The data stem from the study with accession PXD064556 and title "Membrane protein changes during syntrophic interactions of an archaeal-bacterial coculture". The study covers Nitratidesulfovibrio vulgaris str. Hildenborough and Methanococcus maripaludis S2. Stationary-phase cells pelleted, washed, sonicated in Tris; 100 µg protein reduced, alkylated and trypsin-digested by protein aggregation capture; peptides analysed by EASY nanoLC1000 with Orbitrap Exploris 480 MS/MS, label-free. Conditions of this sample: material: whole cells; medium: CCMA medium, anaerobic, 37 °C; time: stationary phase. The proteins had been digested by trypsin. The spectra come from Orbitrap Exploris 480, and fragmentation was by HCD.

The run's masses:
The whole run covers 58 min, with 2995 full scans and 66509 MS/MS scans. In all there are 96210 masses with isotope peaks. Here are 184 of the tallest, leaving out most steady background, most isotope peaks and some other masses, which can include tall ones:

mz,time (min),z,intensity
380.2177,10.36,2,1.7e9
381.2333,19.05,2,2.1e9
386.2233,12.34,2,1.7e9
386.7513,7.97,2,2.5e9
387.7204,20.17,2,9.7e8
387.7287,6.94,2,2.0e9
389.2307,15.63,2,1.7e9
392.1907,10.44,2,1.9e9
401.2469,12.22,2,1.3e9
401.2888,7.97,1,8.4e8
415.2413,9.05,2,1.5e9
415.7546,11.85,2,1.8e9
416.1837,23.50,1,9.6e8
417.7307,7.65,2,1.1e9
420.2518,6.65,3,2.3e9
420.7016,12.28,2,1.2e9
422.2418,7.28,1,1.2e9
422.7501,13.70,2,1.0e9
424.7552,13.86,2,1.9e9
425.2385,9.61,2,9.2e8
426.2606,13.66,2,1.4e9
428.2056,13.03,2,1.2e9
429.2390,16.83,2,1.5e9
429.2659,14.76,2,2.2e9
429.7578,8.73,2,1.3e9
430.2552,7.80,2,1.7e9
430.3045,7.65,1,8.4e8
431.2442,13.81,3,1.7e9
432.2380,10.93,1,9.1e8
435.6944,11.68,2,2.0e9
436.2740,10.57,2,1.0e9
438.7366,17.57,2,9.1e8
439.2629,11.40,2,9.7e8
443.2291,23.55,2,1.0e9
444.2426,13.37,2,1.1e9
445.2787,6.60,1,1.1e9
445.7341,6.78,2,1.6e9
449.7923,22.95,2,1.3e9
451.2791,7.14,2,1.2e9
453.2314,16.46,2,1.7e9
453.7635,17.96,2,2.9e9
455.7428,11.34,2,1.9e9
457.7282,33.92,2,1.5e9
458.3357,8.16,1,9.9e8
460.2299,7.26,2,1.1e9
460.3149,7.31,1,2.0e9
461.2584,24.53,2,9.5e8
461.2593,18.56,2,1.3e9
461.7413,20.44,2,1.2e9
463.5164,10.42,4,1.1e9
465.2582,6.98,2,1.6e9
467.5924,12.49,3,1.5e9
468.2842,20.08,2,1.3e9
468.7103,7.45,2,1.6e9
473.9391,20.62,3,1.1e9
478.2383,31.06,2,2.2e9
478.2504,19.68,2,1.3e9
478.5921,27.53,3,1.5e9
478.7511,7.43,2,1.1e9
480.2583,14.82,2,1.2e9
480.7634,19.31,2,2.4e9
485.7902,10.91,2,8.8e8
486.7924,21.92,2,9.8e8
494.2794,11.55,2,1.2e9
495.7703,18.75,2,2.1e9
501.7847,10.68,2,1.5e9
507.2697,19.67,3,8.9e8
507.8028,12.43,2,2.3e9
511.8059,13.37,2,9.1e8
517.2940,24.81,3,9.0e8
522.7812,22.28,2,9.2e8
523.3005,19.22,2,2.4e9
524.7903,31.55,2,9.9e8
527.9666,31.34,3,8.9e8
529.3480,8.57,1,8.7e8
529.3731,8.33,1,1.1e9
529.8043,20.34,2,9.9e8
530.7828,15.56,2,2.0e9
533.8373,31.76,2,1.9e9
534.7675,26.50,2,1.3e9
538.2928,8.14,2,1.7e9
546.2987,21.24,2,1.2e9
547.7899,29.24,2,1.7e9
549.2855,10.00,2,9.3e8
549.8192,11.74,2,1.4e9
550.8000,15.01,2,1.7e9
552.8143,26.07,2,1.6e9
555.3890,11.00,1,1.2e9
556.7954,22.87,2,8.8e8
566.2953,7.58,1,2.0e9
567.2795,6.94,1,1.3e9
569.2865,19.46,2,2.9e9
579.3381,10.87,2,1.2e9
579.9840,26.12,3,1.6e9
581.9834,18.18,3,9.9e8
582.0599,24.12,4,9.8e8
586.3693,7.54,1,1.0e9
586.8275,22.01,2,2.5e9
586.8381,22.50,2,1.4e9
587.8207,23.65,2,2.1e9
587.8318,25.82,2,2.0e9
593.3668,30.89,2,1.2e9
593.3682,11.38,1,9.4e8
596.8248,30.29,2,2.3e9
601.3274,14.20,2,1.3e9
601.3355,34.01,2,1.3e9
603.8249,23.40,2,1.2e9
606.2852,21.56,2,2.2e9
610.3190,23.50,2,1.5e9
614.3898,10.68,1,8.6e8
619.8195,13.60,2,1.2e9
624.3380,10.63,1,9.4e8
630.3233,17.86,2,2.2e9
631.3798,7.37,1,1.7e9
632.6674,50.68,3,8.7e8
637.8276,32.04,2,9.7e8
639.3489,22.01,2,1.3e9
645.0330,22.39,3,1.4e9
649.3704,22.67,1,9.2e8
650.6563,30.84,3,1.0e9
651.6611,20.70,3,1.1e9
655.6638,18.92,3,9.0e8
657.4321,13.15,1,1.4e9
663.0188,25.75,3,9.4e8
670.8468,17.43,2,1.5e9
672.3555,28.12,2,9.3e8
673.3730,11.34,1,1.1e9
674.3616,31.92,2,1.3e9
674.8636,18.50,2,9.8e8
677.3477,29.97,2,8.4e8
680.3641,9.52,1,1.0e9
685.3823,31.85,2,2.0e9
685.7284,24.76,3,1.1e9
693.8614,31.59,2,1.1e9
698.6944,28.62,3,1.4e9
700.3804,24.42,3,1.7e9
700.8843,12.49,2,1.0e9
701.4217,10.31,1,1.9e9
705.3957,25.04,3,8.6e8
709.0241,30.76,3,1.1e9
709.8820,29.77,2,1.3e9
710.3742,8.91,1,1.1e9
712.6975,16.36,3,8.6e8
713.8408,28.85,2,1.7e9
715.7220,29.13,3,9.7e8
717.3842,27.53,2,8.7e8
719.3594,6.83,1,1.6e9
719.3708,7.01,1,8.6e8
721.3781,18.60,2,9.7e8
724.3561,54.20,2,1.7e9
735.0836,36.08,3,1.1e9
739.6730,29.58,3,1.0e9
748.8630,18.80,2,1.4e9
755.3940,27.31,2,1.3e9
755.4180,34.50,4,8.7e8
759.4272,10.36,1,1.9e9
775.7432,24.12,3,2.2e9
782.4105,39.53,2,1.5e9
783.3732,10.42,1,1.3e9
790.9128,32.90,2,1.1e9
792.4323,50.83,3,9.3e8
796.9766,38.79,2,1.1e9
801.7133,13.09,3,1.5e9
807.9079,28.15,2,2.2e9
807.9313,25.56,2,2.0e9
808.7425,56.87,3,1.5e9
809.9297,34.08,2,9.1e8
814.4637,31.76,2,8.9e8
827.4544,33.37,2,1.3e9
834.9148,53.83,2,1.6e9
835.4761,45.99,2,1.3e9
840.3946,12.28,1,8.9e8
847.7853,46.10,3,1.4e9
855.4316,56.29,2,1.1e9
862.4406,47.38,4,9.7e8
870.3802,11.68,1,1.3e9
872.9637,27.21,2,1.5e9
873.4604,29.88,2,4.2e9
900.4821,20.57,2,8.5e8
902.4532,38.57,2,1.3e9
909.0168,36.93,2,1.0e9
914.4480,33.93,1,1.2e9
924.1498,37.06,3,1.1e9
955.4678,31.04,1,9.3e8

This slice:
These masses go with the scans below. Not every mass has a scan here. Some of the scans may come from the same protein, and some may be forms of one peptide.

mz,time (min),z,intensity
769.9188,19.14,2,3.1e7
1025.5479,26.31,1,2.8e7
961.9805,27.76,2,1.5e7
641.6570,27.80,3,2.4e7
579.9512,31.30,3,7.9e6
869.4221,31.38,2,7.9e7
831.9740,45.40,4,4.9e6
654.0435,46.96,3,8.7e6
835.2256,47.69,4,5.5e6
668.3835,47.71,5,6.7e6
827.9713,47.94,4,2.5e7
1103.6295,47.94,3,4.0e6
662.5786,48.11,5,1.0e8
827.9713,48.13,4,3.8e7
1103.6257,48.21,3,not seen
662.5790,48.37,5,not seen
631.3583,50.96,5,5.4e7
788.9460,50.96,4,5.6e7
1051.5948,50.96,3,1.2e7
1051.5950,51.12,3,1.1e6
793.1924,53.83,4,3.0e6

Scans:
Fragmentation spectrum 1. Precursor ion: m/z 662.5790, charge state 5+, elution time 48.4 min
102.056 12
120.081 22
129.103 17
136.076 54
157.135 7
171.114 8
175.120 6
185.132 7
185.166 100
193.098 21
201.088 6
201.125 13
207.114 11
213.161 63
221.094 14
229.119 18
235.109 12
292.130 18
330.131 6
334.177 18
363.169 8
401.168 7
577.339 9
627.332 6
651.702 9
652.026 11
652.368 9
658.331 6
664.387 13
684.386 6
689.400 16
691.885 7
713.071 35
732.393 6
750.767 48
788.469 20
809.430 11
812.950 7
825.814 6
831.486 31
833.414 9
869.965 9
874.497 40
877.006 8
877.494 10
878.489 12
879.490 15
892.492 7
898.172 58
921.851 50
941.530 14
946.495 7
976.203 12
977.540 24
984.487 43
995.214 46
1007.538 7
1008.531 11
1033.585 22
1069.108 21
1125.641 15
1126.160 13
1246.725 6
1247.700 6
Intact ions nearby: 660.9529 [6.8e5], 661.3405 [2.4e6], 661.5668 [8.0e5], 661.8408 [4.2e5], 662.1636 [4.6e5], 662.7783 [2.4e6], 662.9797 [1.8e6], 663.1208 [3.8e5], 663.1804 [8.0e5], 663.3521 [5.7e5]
Matched peaks: 102.056 immonium E, 136.076 immonium Y, 157.135 int LA-CO, 171.114 int IG, 175.120 y1, 185.132 int LA, 185.166 a2, 193.098 int GY-CO, 201.088 int AE, 201.125 int DL-CO, 207.114 int YA-CO, 213.161 b2, 221.094 int GY, 229.119 int DL, 235.109 int YA, 292.130 int GYA, 330.131 int AEE, 334.177 int IGY, 363.169 int GYAA, 401.168 int AAEE, 577.339 y10++, 651.702 y17+++, 684.386 y12++, 689.400 y18+++, 713.071 y19+++, 750.767 y20+++, 788.469 y21+++, 812.950 y14++, 831.486 y22+++, 874.497 y23+++, 877.006 y15++, 898.172 y24+++, 921.851 y25+++, 941.530 y16++, 946.495 b9, 976.203 y26+++, 995.214 y27+++, 1033.585 y18++, 1069.108 y19++, 1125.641 y20++, 1126.160 b21-H2O++, 1246.725 y22++
Candidate peptides:
- IVIGYAAEEILALAEKEKVDLIIMGTHGRR: 0.99

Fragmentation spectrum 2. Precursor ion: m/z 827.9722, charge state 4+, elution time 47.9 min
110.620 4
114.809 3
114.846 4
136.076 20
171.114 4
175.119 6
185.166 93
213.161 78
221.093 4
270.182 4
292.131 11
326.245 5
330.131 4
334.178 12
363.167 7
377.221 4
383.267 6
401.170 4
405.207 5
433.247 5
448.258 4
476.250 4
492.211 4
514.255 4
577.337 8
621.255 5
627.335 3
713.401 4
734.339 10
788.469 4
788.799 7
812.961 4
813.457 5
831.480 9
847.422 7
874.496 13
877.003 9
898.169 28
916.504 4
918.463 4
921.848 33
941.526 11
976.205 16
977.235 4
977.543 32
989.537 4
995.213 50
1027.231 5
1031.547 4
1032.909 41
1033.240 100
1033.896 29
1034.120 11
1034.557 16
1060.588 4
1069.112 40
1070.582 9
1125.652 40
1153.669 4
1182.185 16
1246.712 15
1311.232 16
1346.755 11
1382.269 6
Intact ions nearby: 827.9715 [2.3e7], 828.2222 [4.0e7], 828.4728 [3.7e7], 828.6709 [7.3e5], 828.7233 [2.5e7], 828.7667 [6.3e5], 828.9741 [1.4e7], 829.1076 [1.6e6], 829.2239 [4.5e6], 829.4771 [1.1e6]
The same neutral mass as scan 1, at another charge and at about the same time. Recurring here: that scan's y21+++, y22++, y22+++, y23+++, y24+++, y25+++, y26+++ and y27+++.
Matched peaks: 136.076 immonium Y, 171.114 int IG, 175.119 y1, 185.166 a2, 213.161 b2, 221.093 int GY, 270.182 int VIG, 292.131 int GYA, 326.245 b3, 330.131 int AEE, 334.178 int IGY, 363.167 int GYAA, 383.267 b4, 401.170 int AAEE, 433.247 int VIGY, 577.337 y10++, 788.469 y21+++, 788.799 y21+++ 13C, 812.961 y14++, 813.457 y14++ 13C, 831.480 y22+++, 874.496 y23+++, 877.003 y15++, 898.169 y24+++, 921.848 y25+++, 941.526 y16++, 976.205 y26+++, 995.213 y27+++, 1032.909 y28+++, 1033.240 y28+++ 13C, 1060.588 y19-NH3++, 1069.112 y19++, 1125.652 y20++, 1153.669 y10, 1182.185 y21++, 1246.712 y22++, 1311.232 y23++, 1346.755 y24++, 1382.269 y25++
Candidate peptides:
- IVIGYAAEEILALAEKEKVDLIIMGTHGRR: 0.99

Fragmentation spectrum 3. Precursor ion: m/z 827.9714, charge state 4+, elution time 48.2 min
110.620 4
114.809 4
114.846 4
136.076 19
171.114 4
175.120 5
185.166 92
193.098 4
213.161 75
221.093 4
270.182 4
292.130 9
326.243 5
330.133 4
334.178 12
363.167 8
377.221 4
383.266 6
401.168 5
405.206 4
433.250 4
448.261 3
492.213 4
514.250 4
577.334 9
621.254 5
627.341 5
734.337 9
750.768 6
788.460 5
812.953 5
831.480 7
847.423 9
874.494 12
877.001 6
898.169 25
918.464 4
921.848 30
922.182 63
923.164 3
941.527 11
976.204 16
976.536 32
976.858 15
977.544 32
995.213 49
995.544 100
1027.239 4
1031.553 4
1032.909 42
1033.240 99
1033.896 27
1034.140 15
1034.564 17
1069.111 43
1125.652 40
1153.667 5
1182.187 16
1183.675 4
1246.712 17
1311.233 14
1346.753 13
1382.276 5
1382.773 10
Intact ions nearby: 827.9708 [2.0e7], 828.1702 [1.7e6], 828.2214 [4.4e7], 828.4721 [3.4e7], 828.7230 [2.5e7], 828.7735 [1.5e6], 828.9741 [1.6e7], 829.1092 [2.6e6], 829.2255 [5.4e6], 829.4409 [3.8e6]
The same neutral mass as scan 1, in a different charge state and at about the same time. Recurring here: that scan's y21+++, y22++, y22+++, y23+++, y24+++, y25+++, y26+++ and y27+++.
Matched peaks: 136.076 immonium Y, 171.114 int IG, 175.120 y1, 185.166 a2, 193.098 int GY-CO, 213.161 b2, 221.093 int GY, 270.182 int VIG, 292.130 int GYA, 326.243 b3, 330.133 int AEE, 334.178 int IGY, 363.167 int GYAA, 383.266 b4, 401.168 int AAEE, 433.250 int VIGY, 577.334 y10++, 750.768 y20+++, 788.460 y21+++, 812.953 y14++, 831.480 y22+++, 874.494 y23+++, 877.001 y15++, 898.169 y24+++, 921.848 y25+++, 922.182 y25+++ 13C, 941.527 y16++, 976.204 y26+++, 976.536 y26+++ 13C, 995.213 y27+++, 995.544 y27+++ 13C, 1032.909 y28+++, 1033.240 y28+++ 13C, 1069.111 y19++, 1125.652 y20++, 1153.667 y10, 1182.187 y21++, 1246.712 y22++, 1311.233 y23++, 1346.753 y24++, 1382.276 y25++, 1382.773 y25++ 13C
Candidate peptides:
- IVIGYAAEEILALAEKEKVDLIIMGTHGRR: 0.99

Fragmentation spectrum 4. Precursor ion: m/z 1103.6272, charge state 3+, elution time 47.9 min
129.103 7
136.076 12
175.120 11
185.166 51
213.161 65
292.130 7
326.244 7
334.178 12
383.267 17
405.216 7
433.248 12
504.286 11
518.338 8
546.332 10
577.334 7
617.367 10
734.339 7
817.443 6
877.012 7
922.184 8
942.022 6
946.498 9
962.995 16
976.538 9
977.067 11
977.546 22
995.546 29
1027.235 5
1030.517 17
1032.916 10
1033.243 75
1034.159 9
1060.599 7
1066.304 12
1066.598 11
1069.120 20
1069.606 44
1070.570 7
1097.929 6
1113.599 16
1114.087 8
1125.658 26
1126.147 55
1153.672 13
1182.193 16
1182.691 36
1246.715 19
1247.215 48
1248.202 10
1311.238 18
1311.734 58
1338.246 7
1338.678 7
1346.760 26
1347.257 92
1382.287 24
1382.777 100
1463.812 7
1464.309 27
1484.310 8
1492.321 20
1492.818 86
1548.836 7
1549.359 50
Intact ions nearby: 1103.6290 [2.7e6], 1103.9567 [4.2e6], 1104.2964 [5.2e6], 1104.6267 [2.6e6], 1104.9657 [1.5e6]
The same neutral mass as scan 2, in a different charge state and at about the same time. Recurring here: scan 2's y15++, y19++, y20++, y21++, y22++, y23++, y24++ and y25++.
Matched peaks: 136.076 immonium Y, 175.120 y1, 185.166 a2, 213.161 b2, 292.130 int GYA, 326.244 b3, 334.178 int IGY, 383.267 b4, 405.216 int IGYA, 433.248 int VIGY, 518.338 a5, 546.332 b5, 577.334 y10++, 617.367 b6, 817.443 b8, 877.012 y15++, 946.498 b9, 1060.599 y19-NH3++, 1069.120 y19++, 1069.606 b20-H2O++, 1097.929 p-NH3+++, 1125.658 y20++, 1126.147 b21-H2O++, 1153.672 y10, 1182.193 y21++, 1182.691 b22-H2O++, 1246.715 y22++, 1247.215 y22++ 13C, 1311.238 y23++, 1338.246 y24-NH3++, 1346.760 y24++, 1382.287 y25++, 1463.812 y26++, 1492.321 y27++, 1548.836 y28++
Candidate peptides:
- IVIGYAAEEILALAEKEKVDLIIMGTHGRR: 0.90

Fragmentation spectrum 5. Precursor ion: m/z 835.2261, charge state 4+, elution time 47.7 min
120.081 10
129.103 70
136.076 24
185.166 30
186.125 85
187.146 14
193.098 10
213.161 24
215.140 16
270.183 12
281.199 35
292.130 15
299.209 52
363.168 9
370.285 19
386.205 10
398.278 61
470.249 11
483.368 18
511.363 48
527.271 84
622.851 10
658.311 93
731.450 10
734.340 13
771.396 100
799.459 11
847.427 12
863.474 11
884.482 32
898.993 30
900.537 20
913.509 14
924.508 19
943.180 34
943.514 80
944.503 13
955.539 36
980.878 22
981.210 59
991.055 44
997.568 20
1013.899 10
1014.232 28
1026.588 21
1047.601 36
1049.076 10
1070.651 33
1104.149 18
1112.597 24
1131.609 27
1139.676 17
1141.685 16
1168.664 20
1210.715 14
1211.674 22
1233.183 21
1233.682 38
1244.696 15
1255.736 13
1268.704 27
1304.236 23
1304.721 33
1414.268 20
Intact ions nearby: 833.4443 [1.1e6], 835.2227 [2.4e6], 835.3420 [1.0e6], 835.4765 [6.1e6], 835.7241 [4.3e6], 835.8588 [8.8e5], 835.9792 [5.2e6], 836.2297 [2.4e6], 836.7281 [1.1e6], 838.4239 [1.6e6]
Matched peaks: 136.076 immonium Y, 185.166 int IV-CO, 186.125 b2, 213.161 int IV, 270.183 int VIG, 281.199 b3-H2O, 292.130 int GYA, 299.209 b3, 363.168 int GYAA, 370.285 a4, 386.205 y7++, 398.278 b4, 470.249 y4, 483.368 a5, 511.363 b5, 527.271 y5, 622.851 b12++, 658.311 y6, 731.450 b7, 771.396 y7, 863.474 y15++, 884.482 y8, 898.993 y16++, 943.180 y26+++, 943.514 y26+++ 13C, 955.539 y17++, 980.878 y27+++, 981.210 y27+++ 13C, 991.055 y18++, 997.568 y9, 1013.899 y28+++, 1014.232 y28+++ 13C, 1047.601 y19++, 1104.149 y20++, 1112.597 y10, 1131.609 b11, 1168.664 y21++, 1211.674 y11, 1233.183 y22++, 1233.682 y22++ 13C, 1244.696 b12, 1268.704 y23++, 1304.236 y24++, 1414.268 y26++
Candidate peptides:
- GKIVIGYAAEEILALAEKEKVDLIIMGTHGR: 0.99

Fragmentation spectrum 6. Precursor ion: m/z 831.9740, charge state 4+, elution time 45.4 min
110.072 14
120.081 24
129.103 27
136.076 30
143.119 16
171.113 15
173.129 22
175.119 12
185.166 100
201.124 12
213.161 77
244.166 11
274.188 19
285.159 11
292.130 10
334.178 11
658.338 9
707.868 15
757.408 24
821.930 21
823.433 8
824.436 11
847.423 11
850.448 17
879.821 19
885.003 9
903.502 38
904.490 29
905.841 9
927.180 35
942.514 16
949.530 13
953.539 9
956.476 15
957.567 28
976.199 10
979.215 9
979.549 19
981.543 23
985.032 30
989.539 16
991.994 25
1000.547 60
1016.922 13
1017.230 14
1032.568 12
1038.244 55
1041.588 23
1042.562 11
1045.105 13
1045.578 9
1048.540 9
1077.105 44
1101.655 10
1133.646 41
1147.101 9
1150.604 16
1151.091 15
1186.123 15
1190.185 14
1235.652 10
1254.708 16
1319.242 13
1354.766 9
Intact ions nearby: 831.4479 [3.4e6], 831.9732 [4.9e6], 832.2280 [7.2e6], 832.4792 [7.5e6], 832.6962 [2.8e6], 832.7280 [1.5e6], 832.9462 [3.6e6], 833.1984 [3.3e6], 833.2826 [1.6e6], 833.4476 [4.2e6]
Relative to scan 4, the neutral mass is about 16.01 Da heavier. Shared peaks include that scan's b2 and y1. Shifted by that mass, divided by the ion's charge: scan 4's y15++ to 885.003, y19++ to 1077.105, y20++ to 1133.646, y21++ to 1190.185, y22++ to 1254.708.
Matched peaks: 110.072 immonium H, 136.076 immonium Y, 143.119 int IG-CO, 171.113 int IG, 175.119 y1, 185.166 a2, 213.161 b2, 292.130 int GYA, 334.178 int IGY, 879.821 y23+++, 885.003 y15++, 903.502 y24+++, 927.180 y25+++, 949.530 y16++, 981.543 y26+++, 985.032 y17++, 1000.547 y27+++, 1032.568 y18-H2O++, 1038.244 y28+++, 1041.588 y18++, 1045.105 y19-CH4SO++, 1077.105 y19++, 1133.646 y20++, 1190.185 y21++, 1254.708 y22++, 1319.242 y23++, 1354.766 y24++
Candidate peptides:
- IVIGYAAEEILALAEKEKVDLIIM[Oxidation]GTHGRR: 0.99

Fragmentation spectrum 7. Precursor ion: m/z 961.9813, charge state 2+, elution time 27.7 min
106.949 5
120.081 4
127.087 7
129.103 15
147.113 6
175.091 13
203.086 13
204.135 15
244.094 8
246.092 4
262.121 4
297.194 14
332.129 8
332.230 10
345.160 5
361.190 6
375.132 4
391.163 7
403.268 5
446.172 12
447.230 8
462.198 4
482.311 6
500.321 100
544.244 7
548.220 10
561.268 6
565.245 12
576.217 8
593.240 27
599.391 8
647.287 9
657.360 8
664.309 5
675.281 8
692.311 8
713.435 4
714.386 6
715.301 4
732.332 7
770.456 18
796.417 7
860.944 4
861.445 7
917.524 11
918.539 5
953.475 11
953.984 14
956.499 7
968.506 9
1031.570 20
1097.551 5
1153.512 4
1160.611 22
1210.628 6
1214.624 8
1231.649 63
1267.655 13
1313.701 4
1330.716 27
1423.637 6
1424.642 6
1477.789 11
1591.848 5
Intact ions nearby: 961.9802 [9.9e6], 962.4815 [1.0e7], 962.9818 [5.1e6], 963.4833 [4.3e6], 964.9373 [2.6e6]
Matched peaks: 120.081 immonium F, 129.103 y1-H2O, 147.113 y1, 175.091 a2, 203.086 b2, 204.135 y2, 244.094 int EN, 262.121 int NF, 297.194 int PAK, 332.129 b3, 332.230 y3, 361.190 int NFV, 375.132 int MEN, 391.163 int ENF, 403.268 y4, 446.172 b4, 447.230 int FVAE, 462.198 int AENF, 500.321 y5, 565.245 a5, 576.217 b5-NH3, 593.240 b5, 599.391 y6, 675.281 b6-NH3, 692.311 b6, 713.435 y7, 770.456 y8, 796.417 y15++, 860.944 y16++, 861.445 y16++ 13C, 917.524 y9, 953.475 p-NH3++, 953.984 p-NH3++ 13C, 1031.570 y10, 1153.512 b10, 1160.611 y11, 1214.624 y12-NH3, 1231.649 y12, 1313.701 y13-NH3, 1330.716 y13, 1423.637 b13, 1424.642 b13 13C, 1477.789 y14
Candidate peptides:
- AMENFVAENFGNVPAKGK: 0.99

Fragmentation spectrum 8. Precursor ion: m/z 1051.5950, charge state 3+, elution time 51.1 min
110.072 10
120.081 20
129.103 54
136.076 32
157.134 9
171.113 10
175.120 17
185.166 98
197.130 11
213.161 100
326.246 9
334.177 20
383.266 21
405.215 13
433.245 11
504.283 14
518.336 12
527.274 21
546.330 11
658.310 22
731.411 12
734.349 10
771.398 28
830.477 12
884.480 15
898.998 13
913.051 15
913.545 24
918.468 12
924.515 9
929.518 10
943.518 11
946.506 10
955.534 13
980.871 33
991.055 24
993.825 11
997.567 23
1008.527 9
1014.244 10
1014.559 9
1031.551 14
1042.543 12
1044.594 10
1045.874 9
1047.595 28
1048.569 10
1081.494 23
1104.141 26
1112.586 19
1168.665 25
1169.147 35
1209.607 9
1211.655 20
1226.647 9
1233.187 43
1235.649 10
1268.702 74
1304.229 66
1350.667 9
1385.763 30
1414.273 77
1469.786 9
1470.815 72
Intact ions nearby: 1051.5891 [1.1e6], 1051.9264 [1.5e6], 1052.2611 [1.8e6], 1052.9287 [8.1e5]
Compared with scan 3, this peptide measures about 156.09 Da lighter. Shared peaks include scan 3's b2, b3, b4 and y1. Moved by the same mass, divided by the ion's charge: that scan's y10 to 997.567 (y9 here), y19++ to 991.055 (y18++ here), y20++ to 1047.595 (y19++ here), y21++ to 1104.141 (y20++ here), y22++ to 1168.665 (y21++ here).
Matched peaks: 110.072 immonium H, 136.076 immonium Y, 171.113 int IG, 175.120 y1, 185.166 a2, 213.161 b2, 326.246 b3, 334.177 int IGY, 383.266 b4, 405.215 int IGYA, 433.245 int VIGY, 518.336 a5, 527.274 y5, 546.330 b5, 658.310 y6, 771.398 y7, 884.480 y8, 898.998 y16++, 946.506 b9, 955.534 y17++, 980.871 y27+++, 991.055 y18++, 997.567 y9, 1047.595 y19++, 1104.141 y20++, 1112.586 y10, 1168.665 y21++, 1211.655 y11, 1233.187 y22++, 1268.702 y23++, 1304.229 y24++, 1385.763 y25++, 1414.273 y26++, 1470.815 y27++
Candidate peptides:
- IVIGYAAEEILALAEKEKVDLIIMGTHGR: 0.99

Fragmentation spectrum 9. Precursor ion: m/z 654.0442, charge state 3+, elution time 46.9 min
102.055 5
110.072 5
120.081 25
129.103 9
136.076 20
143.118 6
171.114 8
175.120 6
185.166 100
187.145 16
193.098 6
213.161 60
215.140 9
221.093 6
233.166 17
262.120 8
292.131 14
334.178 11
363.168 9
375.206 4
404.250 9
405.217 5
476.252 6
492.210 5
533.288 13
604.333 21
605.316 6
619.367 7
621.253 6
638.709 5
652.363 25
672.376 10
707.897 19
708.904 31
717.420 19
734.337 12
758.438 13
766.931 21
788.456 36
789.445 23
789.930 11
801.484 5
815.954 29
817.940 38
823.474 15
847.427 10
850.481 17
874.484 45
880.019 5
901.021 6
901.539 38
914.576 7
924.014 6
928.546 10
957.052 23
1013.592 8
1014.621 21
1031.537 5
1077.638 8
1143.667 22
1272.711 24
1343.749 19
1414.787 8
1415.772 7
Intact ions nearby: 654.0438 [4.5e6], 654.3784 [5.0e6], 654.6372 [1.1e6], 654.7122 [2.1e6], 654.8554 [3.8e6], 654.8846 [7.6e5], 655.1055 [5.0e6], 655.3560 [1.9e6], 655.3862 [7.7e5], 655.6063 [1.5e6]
Against scan 8, this peptide measures about 1192.65 Da lighter. The peaks in common include scan 8's b2. Shifted by that mass, divided by the ion's charge: scan 8's y23++ to 672.376 (y12++ here), y24++ to 707.897 (y13++ here), y26++ to 817.940 (y15++ here), y27++ to 874.484 (y16++ here).
Matched peaks: 102.055 immonium E, 129.103 y1-H2O, 136.076 immonium Y, 143.118 int IG-CO, 171.114 int IG, 185.166 a2, 193.098 int GY-CO, 213.161 b2, 221.093 int GY, 292.131 int GYA, 334.178 int IGY, 363.168 int GYAA, 404.250 y3, 405.217 int IGYA, 604.333 y5, 672.376 y12++, 707.897 y13++, 717.420 y6, 788.456 y7, 817.940 y15++, 874.484 y16++, 901.539 y8, 924.014 y17++, 1014.621 y9, 1143.667 y10, 1272.711 y11, 1343.749 y12, 1414.787 y13
Candidate peptides:
- IVIGYAAEEILALAEKEK: 0.99

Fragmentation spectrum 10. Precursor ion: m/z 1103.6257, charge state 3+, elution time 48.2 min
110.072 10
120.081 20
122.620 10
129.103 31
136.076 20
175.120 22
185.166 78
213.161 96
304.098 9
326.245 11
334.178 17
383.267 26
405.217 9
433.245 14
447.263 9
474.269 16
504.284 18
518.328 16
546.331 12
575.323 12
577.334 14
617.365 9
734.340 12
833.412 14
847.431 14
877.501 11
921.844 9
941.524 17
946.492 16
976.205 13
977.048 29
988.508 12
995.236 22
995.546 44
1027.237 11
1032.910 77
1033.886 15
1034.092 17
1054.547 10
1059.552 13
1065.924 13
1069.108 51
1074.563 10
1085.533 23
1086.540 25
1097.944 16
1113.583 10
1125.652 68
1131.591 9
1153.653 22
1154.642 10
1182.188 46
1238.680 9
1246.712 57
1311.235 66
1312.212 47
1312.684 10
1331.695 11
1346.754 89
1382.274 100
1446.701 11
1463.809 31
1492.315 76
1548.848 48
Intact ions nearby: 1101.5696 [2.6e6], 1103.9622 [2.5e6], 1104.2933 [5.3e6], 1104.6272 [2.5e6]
The same neutral mass as scan 3, at another charge and at about the same time. Shared peaks include scan 3's y19++, y20++, y21++, y22++, y23++, y24++, y25++ and y28+++.
Matched peaks: 110.072 immonium H, 136.076 immonium Y, 175.120 y1, 185.166 a2, 213.161 b2, 326.245 b3, 334.178 int IGY, 383.267 b4, 405.217 int IGYA, 433.245 int VIGY, 546.331 b5, 577.334 y10++, 617.365 b6, 941.524 y16++, 946.492 b9, 977.048 y17++, 1032.910 y28+++, 1065.924 y29+++, 1069.108 y19++, 1097.944 p-NH3+++, 1125.652 y20++, 1154.642 b11-H2O, 1182.188 y21++, 1246.712 y22++, 1311.235 y23++, 1346.754 y24++, 1382.274 y25++, 1463.809 y26++, 1492.315 y27++, 1548.848 y28++
Candidate peptides:
- IVIGYAAEEILALAEKEKVDLIIMGTHGRR: 0.90

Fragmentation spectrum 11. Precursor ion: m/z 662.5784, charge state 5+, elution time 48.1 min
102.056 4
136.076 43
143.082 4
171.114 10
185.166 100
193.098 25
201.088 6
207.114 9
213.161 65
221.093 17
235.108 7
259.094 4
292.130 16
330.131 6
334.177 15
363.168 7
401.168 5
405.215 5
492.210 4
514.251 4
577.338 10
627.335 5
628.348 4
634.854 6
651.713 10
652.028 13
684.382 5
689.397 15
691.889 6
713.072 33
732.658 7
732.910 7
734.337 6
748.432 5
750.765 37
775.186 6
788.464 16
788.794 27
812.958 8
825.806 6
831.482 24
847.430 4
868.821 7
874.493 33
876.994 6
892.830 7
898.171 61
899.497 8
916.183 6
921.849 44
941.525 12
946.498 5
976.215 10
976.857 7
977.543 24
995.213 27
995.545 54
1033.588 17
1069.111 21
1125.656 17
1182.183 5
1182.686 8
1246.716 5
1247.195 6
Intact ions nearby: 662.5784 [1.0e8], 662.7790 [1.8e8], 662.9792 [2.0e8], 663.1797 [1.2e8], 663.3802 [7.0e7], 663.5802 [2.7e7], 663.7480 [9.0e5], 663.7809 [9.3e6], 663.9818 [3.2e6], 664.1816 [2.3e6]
Same neutral mass as scan 10, at another charge and at about the same time. Shared peaks include that scan's b2, b9, y10++, y16++, y19++, y20++, y21++ and y22++.
Matched peaks: 102.056 immonium E, 136.076 immonium Y, 143.082 int AA, 171.114 int IG, 185.166 a2, 193.098 int GY-CO, 201.088 int AE, 207.114 int YA-CO, 213.161 b2, 221.093 int GY, 235.108 int YA, 259.094 int EE, 292.130 int GYA, 330.131 int AEE, 334.177 int IGY, 363.168 int GYAA, 401.168 int AAEE, 405.215 int IGYA, 577.338 y10++, 634.854 y11++, 684.382 y12++, 689.397 y18+++, 713.072 y19+++, 748.432 y13++, 750.765 y20+++, 788.464 y21+++, 788.794 y21+++ 13C, 812.958 y14++, 831.482 y22+++, 874.493 y23+++, 876.994 y15++, 898.171 y24+++, 921.849 y25+++, 941.525 y16++, 946.498 b9, 976.215 y26+++, 995.213 y27+++, 995.545 y27+++ 13C, 1033.588 y18++, 1069.111 y19++, 1125.656 y20++, 1182.183 y21++, 1182.686 b22-H2O++, 1246.716 y22++
Candidate peptides:
- IVIGYAAEEILALAEKEKVDLIIMGTHGRR: 0.99

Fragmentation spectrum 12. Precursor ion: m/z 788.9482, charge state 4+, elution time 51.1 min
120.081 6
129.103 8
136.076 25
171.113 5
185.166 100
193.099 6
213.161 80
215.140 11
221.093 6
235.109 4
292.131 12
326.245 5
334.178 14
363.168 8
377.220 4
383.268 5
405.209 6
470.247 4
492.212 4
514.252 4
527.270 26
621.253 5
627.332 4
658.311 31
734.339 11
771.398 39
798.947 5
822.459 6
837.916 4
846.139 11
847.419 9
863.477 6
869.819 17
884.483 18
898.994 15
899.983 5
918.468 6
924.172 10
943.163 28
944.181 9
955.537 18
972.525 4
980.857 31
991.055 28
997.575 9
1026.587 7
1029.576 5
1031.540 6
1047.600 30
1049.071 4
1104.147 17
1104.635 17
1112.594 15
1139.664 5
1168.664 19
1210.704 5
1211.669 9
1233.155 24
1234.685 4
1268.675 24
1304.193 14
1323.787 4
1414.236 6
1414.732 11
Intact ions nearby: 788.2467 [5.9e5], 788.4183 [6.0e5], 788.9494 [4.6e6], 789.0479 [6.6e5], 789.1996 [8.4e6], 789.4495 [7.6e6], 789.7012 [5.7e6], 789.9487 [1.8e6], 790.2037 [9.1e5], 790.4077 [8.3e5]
Same neutral mass as scan 8, in a different charge state and at about the same time. Shared peaks include scan 8's y11, y16++, y17++, y18++, y19++, y20++, y21++ and y27+++.
Matched peaks: 136.076 immonium Y, 171.113 int IG, 185.166 a2, 193.099 int GY-CO, 213.161 b2, 221.093 int GY, 235.109 int YA, 292.131 int GYA, 326.245 b3, 334.178 int IGY, 363.168 int GYAA, 383.268 b4, 470.247 y4, 527.270 y5, 658.311 y6, 771.398 y7, 798.947 y14++, 822.459 y22+++, 846.139 y23+++, 863.477 y15++, 869.819 y24+++, 884.483 y8, 898.994 y16++, 924.172 y25+++, 943.163 y26+++, 955.537 y17++, 980.857 y27+++, 991.055 y18++, 997.575 y9, 1047.600 y19++, 1104.147 y20++, 1112.594 y10, 1168.664 y21++, 1211.669 y11
Candidate peptides:
- IVIGYAAEEILALAEKEKVDLIIMGTHGR: 0.99

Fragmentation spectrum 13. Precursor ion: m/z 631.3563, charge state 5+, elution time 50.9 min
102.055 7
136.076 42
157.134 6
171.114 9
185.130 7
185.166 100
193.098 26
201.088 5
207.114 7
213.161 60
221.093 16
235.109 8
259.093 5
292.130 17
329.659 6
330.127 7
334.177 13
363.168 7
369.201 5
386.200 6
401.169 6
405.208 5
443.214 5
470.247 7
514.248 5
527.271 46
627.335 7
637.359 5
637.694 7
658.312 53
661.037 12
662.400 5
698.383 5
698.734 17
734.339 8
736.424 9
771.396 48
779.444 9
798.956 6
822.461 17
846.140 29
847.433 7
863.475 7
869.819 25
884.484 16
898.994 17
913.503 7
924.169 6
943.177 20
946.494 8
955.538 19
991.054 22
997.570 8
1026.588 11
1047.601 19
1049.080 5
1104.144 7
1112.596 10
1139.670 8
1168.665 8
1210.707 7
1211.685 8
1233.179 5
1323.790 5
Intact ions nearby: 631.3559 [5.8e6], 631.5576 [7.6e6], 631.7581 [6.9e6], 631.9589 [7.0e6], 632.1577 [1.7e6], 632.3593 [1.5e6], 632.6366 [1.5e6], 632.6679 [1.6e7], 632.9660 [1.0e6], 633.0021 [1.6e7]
The same neutral mass as scan 8, in a different charge state and at about the same time. The peaks in common include that scan's y10, y16++, y17++, y18++, y19++, y20++, y21++ and y22++.
Matched peaks: 102.055 immonium E, 136.076 immonium Y, 157.134 int LA-CO, 171.114 int IG, 185.130 int LA, 185.166 a2, 193.098 int GY-CO, 201.088 int AE, 207.114 int YA-CO, 213.161 b2, 221.093 int GY, 235.109 int YA, 259.093 int EE, 292.130 int GYA, 329.659 y6++, 334.177 int IGY, 363.168 int GYAA, 369.201 y3, 386.200 y7++, 401.169 int AAEE, 443.214 int AEEI, 470.247 y4, 527.271 y5, 637.359 y17+++, 637.694 y17+++ 13C, 658.312 y6, 661.037 y18+++, 698.734 y19+++, 736.424 y20+++, 771.396 y7, 779.444 y21+++, 798.956 y14++, 822.461 y22+++, 846.140 y23+++, 863.475 y15++, 869.819 y24+++, 884.484 y8, 898.994 y16++, 924.169 y25+++, 943.177 y26+++, 946.494 b9, 955.538 y17++, 991.054 y18++, 997.570 y9, 1047.601 y19++, 1104.144 y20++, 1112.596 y10, 1168.665 y21++, 1233.179 y22++
Candidate peptides:
- IVIGYAAEEILALAEKEKVDLIIMGTHGR: 0.99

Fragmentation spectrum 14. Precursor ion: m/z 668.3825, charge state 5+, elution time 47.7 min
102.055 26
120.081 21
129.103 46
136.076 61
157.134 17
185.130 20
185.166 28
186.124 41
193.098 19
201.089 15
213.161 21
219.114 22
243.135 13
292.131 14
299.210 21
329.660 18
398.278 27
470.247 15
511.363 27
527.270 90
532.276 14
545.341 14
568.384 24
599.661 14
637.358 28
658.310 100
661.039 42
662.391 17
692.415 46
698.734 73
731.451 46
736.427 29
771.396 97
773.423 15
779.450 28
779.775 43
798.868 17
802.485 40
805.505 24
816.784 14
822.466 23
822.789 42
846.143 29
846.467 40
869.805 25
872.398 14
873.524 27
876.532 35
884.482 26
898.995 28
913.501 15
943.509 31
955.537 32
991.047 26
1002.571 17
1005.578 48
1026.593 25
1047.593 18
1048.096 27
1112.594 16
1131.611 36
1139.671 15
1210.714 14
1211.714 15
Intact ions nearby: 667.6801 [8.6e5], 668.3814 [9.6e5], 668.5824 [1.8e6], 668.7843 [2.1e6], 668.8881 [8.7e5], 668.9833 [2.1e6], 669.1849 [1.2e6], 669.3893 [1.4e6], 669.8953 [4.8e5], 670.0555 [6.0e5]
The same neutral mass as scan 5, at another charge and at about the same time. The peaks in common include scan 5's y6, y7, y8, y10, y16++, y17++, y18++ and y19++.
Matched peaks: 102.055 immonium E, 136.076 immonium Y, 157.134 int LA-CO, 185.130 int LA, 185.166 int IV-CO, 186.124 b2, 201.089 int AE, 213.161 int IV, 243.135 int EI, 292.131 int GYA, 299.210 b3, 329.660 y6++, 398.278 b4, 470.247 y4, 511.363 b5, 527.270 y5, 568.384 b6, 599.661 y16+++, 637.358 y17+++, 658.310 y6, 661.039 y18+++, 698.734 y19+++, 731.451 b7, 736.427 y20+++, 771.396 y7, 779.450 y21+++, 802.485 b8, 822.466 y22+++, 846.143 y23+++, 869.805 y24+++, 873.524 b9, 884.482 y8, 898.995 y16++, 955.537 y17++, 991.047 y18++, 1002.571 b10, 1047.593 y19++, 1048.096 y19++ 13C, 1112.594 y10, 1131.611 b11
Candidate peptides:
- GKIVIGYAAEEILALAEKEKVDLIIMGTHGR: 0.99

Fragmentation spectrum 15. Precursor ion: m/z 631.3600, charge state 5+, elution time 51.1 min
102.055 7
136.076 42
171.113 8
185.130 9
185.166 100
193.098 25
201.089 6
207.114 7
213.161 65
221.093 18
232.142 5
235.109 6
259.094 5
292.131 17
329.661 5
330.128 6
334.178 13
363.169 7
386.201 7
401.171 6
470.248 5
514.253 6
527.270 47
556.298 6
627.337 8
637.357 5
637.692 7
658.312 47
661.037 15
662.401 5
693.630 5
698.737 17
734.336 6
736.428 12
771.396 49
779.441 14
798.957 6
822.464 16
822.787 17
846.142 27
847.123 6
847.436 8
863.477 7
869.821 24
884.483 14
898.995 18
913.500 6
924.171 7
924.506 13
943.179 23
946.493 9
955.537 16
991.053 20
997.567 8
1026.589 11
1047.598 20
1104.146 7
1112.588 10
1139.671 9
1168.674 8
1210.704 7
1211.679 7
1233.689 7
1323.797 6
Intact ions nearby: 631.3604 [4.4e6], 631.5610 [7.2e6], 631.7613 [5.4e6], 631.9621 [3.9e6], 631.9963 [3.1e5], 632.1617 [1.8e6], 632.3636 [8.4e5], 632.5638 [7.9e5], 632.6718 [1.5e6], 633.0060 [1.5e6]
The same neutral mass as scan 12, at another charge and at about the same time. Recurring here: scan 12's y19++, y20++, y21++, y22+++, y23+++, y24+++, y25+++ and y26+++.
Matched peaks: 102.055 immonium E, 136.076 immonium Y, 171.113 int IG, 185.130 int LA, 185.166 a2, 193.098 int GY-CO, 201.089 int AE, 207.114 int YA-CO, 213.161 b2, 221.093 int GY, 232.142 y2, 235.109 int YA, 259.094 int EE, 292.131 int GYA, 329.661 y6++, 334.178 int IGY, 363.169 int GYAA, 386.201 y7++, 401.171 int AAEE, 470.248 y4, 527.270 y5, 637.357 y17+++, 637.692 y17+++ 13C, 658.312 y6, 661.037 y18+++, 698.737 y19+++, 736.428 y20+++, 771.396 y7, 779.441 y21+++, 798.957 y14++, 822.464 y22+++, 846.142 y23+++, 863.477 y15++, 869.821 y24+++, 884.483 y8, 898.995 y16++, 924.171 y25+++, 924.506 y25+++ 13C, 943.179 y26+++, 946.493 b9, 955.537 y17++, 991.053 y18++, 997.567 y9, 1047.598 y19++, 1104.146 y20++, 1112.588 y10, 1168.674 y21++, 1211.679 y11
Candidate peptides:
- IVIGYAAEEILALAEKEKVDLIIMGTHGR: 0.99

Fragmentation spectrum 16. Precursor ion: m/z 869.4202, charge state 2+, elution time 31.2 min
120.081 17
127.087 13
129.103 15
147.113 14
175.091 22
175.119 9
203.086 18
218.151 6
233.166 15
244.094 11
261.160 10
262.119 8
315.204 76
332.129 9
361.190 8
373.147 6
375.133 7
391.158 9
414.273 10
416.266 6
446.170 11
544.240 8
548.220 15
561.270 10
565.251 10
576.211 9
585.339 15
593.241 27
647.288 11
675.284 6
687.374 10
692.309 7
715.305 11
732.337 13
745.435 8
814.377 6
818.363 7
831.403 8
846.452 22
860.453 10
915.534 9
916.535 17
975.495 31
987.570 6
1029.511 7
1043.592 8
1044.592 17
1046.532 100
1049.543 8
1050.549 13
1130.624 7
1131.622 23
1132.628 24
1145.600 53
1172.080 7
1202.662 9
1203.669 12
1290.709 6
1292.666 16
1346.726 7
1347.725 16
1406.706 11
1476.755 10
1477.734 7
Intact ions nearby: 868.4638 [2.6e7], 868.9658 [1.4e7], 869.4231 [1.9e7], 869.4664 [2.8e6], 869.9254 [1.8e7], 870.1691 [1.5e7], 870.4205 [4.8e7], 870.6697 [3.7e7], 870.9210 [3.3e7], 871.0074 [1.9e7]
Against scan 7, this peptide measures about 185.12 Da lighter. Recurring here: that scan's b2, b3, b4, b5, b6 and y1. Moved by the same mass: that scan's y4 to 218.151 (y2 here), y5 to 315.204 (y3 here), y6 to 414.273 (y4 here), y8 to 585.339 (y6 here), y10 to 846.452 (y8 here).
Matched peaks: 120.081 immonium F, 129.103 y1-H2O, 147.113 y1, 175.091 a2, 203.086 b2, 218.151 y2, 244.094 int EN, 262.119 int NF, 315.204 y3, 332.129 b3, 361.190 int NFV, 375.133 int MEN, 414.273 y4, 446.170 b4, 565.251 a5, 576.211 b5-NH3, 585.339 y6, 593.241 b5, 675.284 b6-NH3, 692.309 b6, 846.452 y8, 975.495 y9, 1029.511 y10-NH3, 1046.532 y10, 1145.600 y11, 1292.666 y12, 1406.706 y13
Candidate peptides:
- AMENFVAENFGNVPAK: 0.99
Probable co-eluting peptide: LFEGSASGAGLTVEGALR, charge 2, m/z 867.95; its peaks: 175.119 y1, 261.160 b2, 416.266 y4, 915.534 y9, 1043.592 y11, 1130.624 y12

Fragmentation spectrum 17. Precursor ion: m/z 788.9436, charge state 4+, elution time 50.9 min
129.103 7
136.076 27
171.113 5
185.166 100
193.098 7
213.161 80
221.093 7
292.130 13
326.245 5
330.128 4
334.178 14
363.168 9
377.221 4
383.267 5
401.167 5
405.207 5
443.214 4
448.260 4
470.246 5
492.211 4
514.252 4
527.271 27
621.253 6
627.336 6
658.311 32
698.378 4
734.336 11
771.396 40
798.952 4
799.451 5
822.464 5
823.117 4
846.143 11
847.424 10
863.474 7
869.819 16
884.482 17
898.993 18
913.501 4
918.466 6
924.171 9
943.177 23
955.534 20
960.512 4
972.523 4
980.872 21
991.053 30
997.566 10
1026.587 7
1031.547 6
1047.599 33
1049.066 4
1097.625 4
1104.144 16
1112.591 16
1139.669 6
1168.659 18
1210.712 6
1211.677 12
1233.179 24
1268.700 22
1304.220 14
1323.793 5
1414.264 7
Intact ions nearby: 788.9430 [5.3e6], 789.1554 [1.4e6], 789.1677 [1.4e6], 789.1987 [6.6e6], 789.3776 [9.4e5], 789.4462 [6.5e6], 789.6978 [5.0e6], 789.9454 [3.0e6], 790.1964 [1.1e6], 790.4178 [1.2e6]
The same neutral mass as scan 13, at another charge and at about the same time. Shared peaks include that scan's y20++, y21++, y22++, y22+++, y23+++, y24+++, y25+++ and y26+++.
Matched peaks: 136.076 immonium Y, 171.113 int IG, 185.166 a2, 193.098 int GY-CO, 213.161 b2, 221.093 int GY, 292.130 int GYA, 326.245 b3, 334.178 int IGY, 363.168 int GYAA, 383.267 b4, 401.167 int AAEE, 443.214 int AEEI, 470.246 y4, 527.271 y5, 658.311 y6, 771.396 y7, 798.952 y14++, 799.451 y14++ 13C, 822.464 y22+++, 846.143 y23+++, 863.474 y15++, 869.819 y24+++, 884.482 y8, 898.993 y16++, 924.171 y25+++, 943.177 y26+++, 955.534 y17++, 980.872 y27+++, 991.053 y18++, 997.566 y9, 1047.599 y19++, 1104.144 y20++, 1112.591 y10, 1168.659 y21++, 1233.179 y22++, 1268.700 y23++, 1304.220 y24++, 1414.264 y26++
Candidate peptides:
- IVIGYAAEEILALAEKEKVDLIIMGTHGR: 0.99

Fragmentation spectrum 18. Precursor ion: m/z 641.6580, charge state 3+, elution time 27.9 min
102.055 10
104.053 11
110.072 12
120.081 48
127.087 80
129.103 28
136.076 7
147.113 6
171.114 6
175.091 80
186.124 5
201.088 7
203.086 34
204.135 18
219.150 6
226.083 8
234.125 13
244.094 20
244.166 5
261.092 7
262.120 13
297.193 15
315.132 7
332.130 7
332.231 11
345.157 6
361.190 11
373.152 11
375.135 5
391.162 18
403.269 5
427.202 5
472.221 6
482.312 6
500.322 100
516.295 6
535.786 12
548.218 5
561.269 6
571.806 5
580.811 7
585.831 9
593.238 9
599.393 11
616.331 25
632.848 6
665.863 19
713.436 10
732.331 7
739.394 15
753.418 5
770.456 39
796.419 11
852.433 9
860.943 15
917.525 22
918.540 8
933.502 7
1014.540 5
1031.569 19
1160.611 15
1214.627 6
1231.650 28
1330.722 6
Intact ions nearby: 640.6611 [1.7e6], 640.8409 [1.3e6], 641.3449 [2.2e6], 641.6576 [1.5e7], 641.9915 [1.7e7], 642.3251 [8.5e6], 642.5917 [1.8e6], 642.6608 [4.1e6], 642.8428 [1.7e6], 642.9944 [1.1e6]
Same neutral mass as scan 7, at another charge and at about the same time. The peaks in common include scan 7's y8, y9, y10, y11, y12, y13, y15++ and y16++.
Matched peaks: 102.055 immonium E, 104.053 immonium M, 120.081 immonium F, 129.103 y1-H2O, 147.113 y1, 171.114 int VA, 175.091 a2, 186.124 y2-H2O, 201.088 int AE, 203.086 b2, 204.135 y2, 226.083 int EN-H2O, 234.125 int NF-CO, 244.094 int EN, 261.092 int ME, 262.120 int NF, 297.193 int PAK, 315.132 int AEN, 332.130 b3, 332.231 y3, 361.190 int NFV, 373.152 int ENF-H2O, 375.135 int MEN, 391.162 int ENF, 403.269 y4, 500.322 y5, 571.806 y11-H2O++, 580.811 y11++, 593.238 b5, 599.393 y6, 616.331 y12++, 665.863 y13++, 713.436 y7, 739.394 y14++, 770.456 y8, 796.419 y15++, 852.433 y16-NH3++, 860.943 y16++, 917.525 y9, 1014.540 y10-NH3, 1031.569 y10, 1160.611 y11, 1214.627 y12-NH3, 1231.650 y12, 1330.722 y13
Candidate peptides:
- AMENFVAENFGNVPAKGK: 0.99

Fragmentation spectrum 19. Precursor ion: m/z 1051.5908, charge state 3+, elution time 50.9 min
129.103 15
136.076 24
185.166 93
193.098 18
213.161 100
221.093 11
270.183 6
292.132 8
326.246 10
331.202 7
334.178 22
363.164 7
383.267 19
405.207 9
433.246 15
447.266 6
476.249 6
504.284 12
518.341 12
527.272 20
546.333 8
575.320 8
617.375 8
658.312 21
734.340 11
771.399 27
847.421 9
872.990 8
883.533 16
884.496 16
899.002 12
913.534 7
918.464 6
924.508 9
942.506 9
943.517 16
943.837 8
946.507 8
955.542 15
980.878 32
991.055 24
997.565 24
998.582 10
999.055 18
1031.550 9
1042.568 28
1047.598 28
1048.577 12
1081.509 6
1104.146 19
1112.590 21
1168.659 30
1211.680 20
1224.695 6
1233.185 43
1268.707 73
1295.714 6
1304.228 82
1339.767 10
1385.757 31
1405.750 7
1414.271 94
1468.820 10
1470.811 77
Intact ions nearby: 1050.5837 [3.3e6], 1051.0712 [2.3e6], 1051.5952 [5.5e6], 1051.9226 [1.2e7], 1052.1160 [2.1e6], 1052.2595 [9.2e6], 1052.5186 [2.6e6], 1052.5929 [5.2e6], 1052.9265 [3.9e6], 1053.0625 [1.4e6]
The same neutral mass as scan 17, in a different charge state and at about the same time. Recurring here: that scan's y19++, y20++, y21++, y22++, y23++, y24++, y26++ and y27+++.
Matched peaks: 136.076 immonium Y, 185.166 a2, 193.098 int GY-CO, 213.161 b2, 221.093 int GY, 270.183 int VIG, 292.132 int GYA, 326.246 b3, 334.178 int IGY, 383.267 b4, 433.246 int VIGY, 518.341 a5, 527.272 y5, 546.333 b5, 617.375 b6, 658.312 y6, 771.399 y7, 884.496 y8, 899.002 y16++, 946.507 b9, 955.542 y17++, 980.878 y27+++, 991.055 y18++, 997.565 y9, 1047.598 y19++, 1104.146 y20++, 1112.590 y10, 1168.659 y21++, 1211.680 y11, 1224.695 y22-NH3++, 1233.185 y22++, 1268.707 y23++, 1295.714 y24-NH3++, 1304.228 y24++, 1339.767 y12, 1385.757 y25++, 1405.750 y26-NH3++, 1414.271 y26++, 1468.820 y13, 1470.811 y27++
Candidate peptides:
- IVIGYAAEEILALAEKEKVDLIIMGTHGR: 0.99

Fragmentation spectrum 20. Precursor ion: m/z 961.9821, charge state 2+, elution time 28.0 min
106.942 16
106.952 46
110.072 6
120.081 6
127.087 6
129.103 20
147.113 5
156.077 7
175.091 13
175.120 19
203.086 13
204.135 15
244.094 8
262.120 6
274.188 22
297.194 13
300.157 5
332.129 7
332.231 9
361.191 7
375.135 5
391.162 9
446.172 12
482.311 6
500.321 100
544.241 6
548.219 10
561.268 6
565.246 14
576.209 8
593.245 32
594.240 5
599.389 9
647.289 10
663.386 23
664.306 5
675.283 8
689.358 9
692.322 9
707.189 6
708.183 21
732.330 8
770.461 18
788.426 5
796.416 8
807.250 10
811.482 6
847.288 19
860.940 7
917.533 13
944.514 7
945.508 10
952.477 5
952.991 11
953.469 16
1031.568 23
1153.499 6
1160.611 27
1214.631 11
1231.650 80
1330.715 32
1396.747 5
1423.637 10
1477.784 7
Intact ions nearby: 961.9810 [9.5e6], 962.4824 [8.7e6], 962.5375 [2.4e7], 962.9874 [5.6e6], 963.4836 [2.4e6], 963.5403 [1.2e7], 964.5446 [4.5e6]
Same precursor as scan 7 and at about the same time. Recurring here: that scan's y9, y10, y11, y12, y13, y14, y15++ and y16++.
Matched peaks: 120.081 immonium F, 129.103 y1-H2O, 147.113 y1, 175.091 a2, 203.086 b2, 204.135 y2, 244.094 int EN, 262.120 int NF, 297.194 int PAK, 300.157 int VAE, 332.129 b3, 332.231 y3, 361.191 int NFV, 375.135 int MEN, 391.162 int ENF, 446.172 b4, 500.321 y5, 565.246 a5, 576.209 b5-NH3, 593.245 b5, 599.389 y6, 675.283 b6-NH3, 770.461 y8, 796.416 y15++, 860.940 y16++, 917.533 y9, 953.469 p-NH3++, 1031.568 y10, 1153.499 b10, 1160.611 y11, 1214.631 y12-NH3, 1231.650 y12, 1330.715 y13, 1423.637 b13, 1477.784 y14
Candidate peptides:
- AMENFVAENFGNVPAKGK: 0.99

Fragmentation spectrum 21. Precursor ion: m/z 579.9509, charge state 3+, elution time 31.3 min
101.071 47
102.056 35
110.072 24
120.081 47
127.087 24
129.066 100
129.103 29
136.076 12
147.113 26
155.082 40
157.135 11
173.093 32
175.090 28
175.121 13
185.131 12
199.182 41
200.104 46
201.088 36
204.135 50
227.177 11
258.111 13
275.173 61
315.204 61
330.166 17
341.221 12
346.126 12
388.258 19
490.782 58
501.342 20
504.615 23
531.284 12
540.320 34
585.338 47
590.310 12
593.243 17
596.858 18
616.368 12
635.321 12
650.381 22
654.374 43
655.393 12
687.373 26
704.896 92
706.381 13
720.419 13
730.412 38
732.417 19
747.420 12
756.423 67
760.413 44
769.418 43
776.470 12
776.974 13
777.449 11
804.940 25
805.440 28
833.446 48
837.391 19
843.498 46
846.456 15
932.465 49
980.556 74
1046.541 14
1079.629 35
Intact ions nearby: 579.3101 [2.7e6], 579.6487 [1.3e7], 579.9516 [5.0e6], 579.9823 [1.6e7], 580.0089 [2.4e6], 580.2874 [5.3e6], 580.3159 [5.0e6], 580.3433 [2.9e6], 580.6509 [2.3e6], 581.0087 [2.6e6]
The same neutral mass as scan 16, at another charge and at about the same time. Recurring here: scan 16's b5, y1, y3, y6, y8 and y10.
Matched peaks: 102.056 immonium E, 120.081 immonium F, 129.103 y1-H2O, 147.113 y1, 175.090 a2, 315.204 y3, 585.338 y6, 593.243 b5, 732.417 y7, 846.456 y8, 1046.541 y10
Candidate peptides:
- AMENFVAENFGNVPAK: 0.90
Probable co-eluting peptide: AGAETDIVHINDLIAGK, charge 3, m/z 579.65; its peaks: 129.066 b2, 200.104 b3, 204.135 y2, 275.173 y3, 388.258 y4, 501.342 y5, 616.368 y6, 730.412 y7, 843.498 y8, 980.556 y9, 1079.629 y10

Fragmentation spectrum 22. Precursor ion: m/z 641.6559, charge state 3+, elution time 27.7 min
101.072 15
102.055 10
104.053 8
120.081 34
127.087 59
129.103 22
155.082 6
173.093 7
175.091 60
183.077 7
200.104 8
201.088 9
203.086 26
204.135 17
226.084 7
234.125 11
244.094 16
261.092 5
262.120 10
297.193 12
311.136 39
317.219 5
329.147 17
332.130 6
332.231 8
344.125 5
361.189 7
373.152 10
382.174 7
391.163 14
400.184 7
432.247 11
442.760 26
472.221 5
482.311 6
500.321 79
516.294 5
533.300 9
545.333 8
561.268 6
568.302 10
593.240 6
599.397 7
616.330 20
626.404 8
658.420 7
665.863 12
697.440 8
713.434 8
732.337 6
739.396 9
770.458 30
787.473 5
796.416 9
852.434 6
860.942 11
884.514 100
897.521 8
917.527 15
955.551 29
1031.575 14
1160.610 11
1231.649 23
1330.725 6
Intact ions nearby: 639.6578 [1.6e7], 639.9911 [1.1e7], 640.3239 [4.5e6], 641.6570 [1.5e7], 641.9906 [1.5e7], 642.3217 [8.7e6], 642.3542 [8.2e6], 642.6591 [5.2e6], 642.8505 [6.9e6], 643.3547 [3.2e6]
Same neutral mass as scan 7, at another charge and at about the same time. The peaks in common include that scan's y8, y9, y10, y11, y12, y13, y15++ and y16++.
Matched peaks: 102.055 immonium E, 104.053 immonium M, 120.081 immonium F, 129.103 y1-H2O, 173.093 int AE-CO, 175.091 a2, 183.077 int AE-H2O, 201.088 int AE, 203.086 b2, 204.135 y2, 226.084 int EN-H2O, 234.125 int NF-CO, 244.094 int EN, 261.092 int ME, 262.120 int NF, 297.193 int PAK, 332.130 b3, 332.231 y3, 361.189 int NFV, 373.152 int ENF-H2O, 391.163 int ENF, 500.321 y5, 516.294 y10++, 593.240 b5, 599.397 y6, 616.330 y12++, 665.863 y13++, 713.434 y7, 739.396 y14++, 770.458 y8, 796.416 y15++, 852.434 y16-NH3++, 860.942 y16++, 917.527 y9, 1031.575 y10, 1160.610 y11, 1231.649 y12, 1330.725 y13
Candidate peptides:
- AMENFVAENFGNVPAKGK: 0.99

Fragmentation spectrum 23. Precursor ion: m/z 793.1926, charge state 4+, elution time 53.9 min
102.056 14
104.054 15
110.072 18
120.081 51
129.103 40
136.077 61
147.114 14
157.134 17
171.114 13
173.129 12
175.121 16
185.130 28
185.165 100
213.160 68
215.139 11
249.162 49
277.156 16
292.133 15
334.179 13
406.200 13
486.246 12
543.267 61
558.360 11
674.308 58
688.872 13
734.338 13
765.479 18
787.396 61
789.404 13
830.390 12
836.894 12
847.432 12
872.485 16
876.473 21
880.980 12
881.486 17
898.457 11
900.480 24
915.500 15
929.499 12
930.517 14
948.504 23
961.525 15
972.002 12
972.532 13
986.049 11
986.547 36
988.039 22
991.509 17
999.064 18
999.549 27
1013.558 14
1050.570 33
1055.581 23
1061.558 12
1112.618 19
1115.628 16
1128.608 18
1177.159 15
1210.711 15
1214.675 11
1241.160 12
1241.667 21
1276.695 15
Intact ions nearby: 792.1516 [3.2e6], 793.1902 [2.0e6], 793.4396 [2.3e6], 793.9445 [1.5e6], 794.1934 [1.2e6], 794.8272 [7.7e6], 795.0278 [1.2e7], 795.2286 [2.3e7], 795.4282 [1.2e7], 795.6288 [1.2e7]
Matched peaks: 102.056 immonium E, 104.054 immonium M, 110.072 immonium H, 136.077 immonium Y, 157.134 int LA-CO, 171.114 int IG, 175.121 y1, 185.130 int LA, 185.165 a2, 213.160 b2, 292.133 int GYA, 334.179 int IGY, 486.246 y4, 543.267 y5, 674.308 y6, 787.396 y7, 898.457 y16-NH3++, 900.480 y8, 929.499 y25+++, 948.504 y26+++, 999.064 y18++, 1013.558 y9, 1055.581 y19++, 1241.160 y22++, 1241.667 y22++ 13C, 1276.695 y23++
Candidate peptides:
- IVIGYAAEEILALAEKEKVDLIIMGTH[Oxidation]GR as its M+1 isotope: 0.98

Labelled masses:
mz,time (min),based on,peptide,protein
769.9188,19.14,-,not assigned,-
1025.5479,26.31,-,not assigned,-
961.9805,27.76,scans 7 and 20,AMENFVAENFGNVPAKGK,Universal stress protein (Q72D99)
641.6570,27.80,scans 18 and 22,AMENFVAENFGNVPAKGK,Universal stress protein (Q72D99)
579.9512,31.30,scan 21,AMENFVAENFGNVPAK,Universal stress protein (Q72D99)
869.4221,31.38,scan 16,AMENFVAENFGNVPAK,Universal stress protein (Q72D99)
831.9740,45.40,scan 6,IVIGYAAEEILALAEKEKVDLIIM[Oxidation]GTHGRR,Universal stress protein (Q72D99)
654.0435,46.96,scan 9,IVIGYAAEEILALAEKEK,Universal stress protein (Q72D99)
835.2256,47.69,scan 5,GKIVIGYAAEEILALAEKEKVDLIIMGTHGR,Universal stress protein (Q72D99)
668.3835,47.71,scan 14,GKIVIGYAAEEILALAEKEKVDLIIMGTHGR,Universal stress protein (Q72D99)
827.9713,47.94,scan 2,IVIGYAAEEILALAEKEKVDLIIMGTHGRR,Universal stress protein (Q72D99)
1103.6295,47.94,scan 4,IVIGYAAEEILALAEKEKVDLIIMGTHGRR,Universal stress protein (Q72D99)
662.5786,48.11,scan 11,IVIGYAAEEILALAEKEKVDLIIMGTHGRR,Universal stress protein (Q72D99)
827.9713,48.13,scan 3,IVIGYAAEEILALAEKEKVDLIIMGTHGRR,Universal stress protein (Q72D99)
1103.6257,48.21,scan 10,IVIGYAAEEILALAEKEKVDLIIMGTHGRR,Universal stress protein (Q72D99)
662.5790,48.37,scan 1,IVIGYAAEEILALAEKEKVDLIIMGTHGRR,Universal stress protein (Q72D99)
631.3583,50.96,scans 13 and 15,IVIGYAAEEILALAEKEKVDLIIMGTHGR,Universal stress protein (Q72D99)
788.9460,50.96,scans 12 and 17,IVIGYAAEEILALAEKEKVDLIIMGTHGR,Universal stress protein (Q72D99)
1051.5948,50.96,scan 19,IVIGYAAEEILALAEKEKVDLIIMGTHGR,Universal stress protein (Q72D99)
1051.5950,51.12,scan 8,IVIGYAAEEILALAEKEKVDLIIMGTHGR,Universal stress protein (Q72D99)
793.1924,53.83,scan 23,IVIGYAAEEILALAEKEKVDLIIMGTH[Oxidation]GR as its M+1 isotope,Universal stress protein (Q72D99)

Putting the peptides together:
- Scans 1, 2, 3, 4, 5, 6, 7, 8, 9, 10, 11, 12, 13, 14, 15, 16, 17, 18, 19, 20, 21, 22 and 23: 6 peptides of Universal stress protein (DVU_1030, Q72D99, Nitratidesulfovibrio vulgaris). These scans cover residues 71-118 of its 147 residues.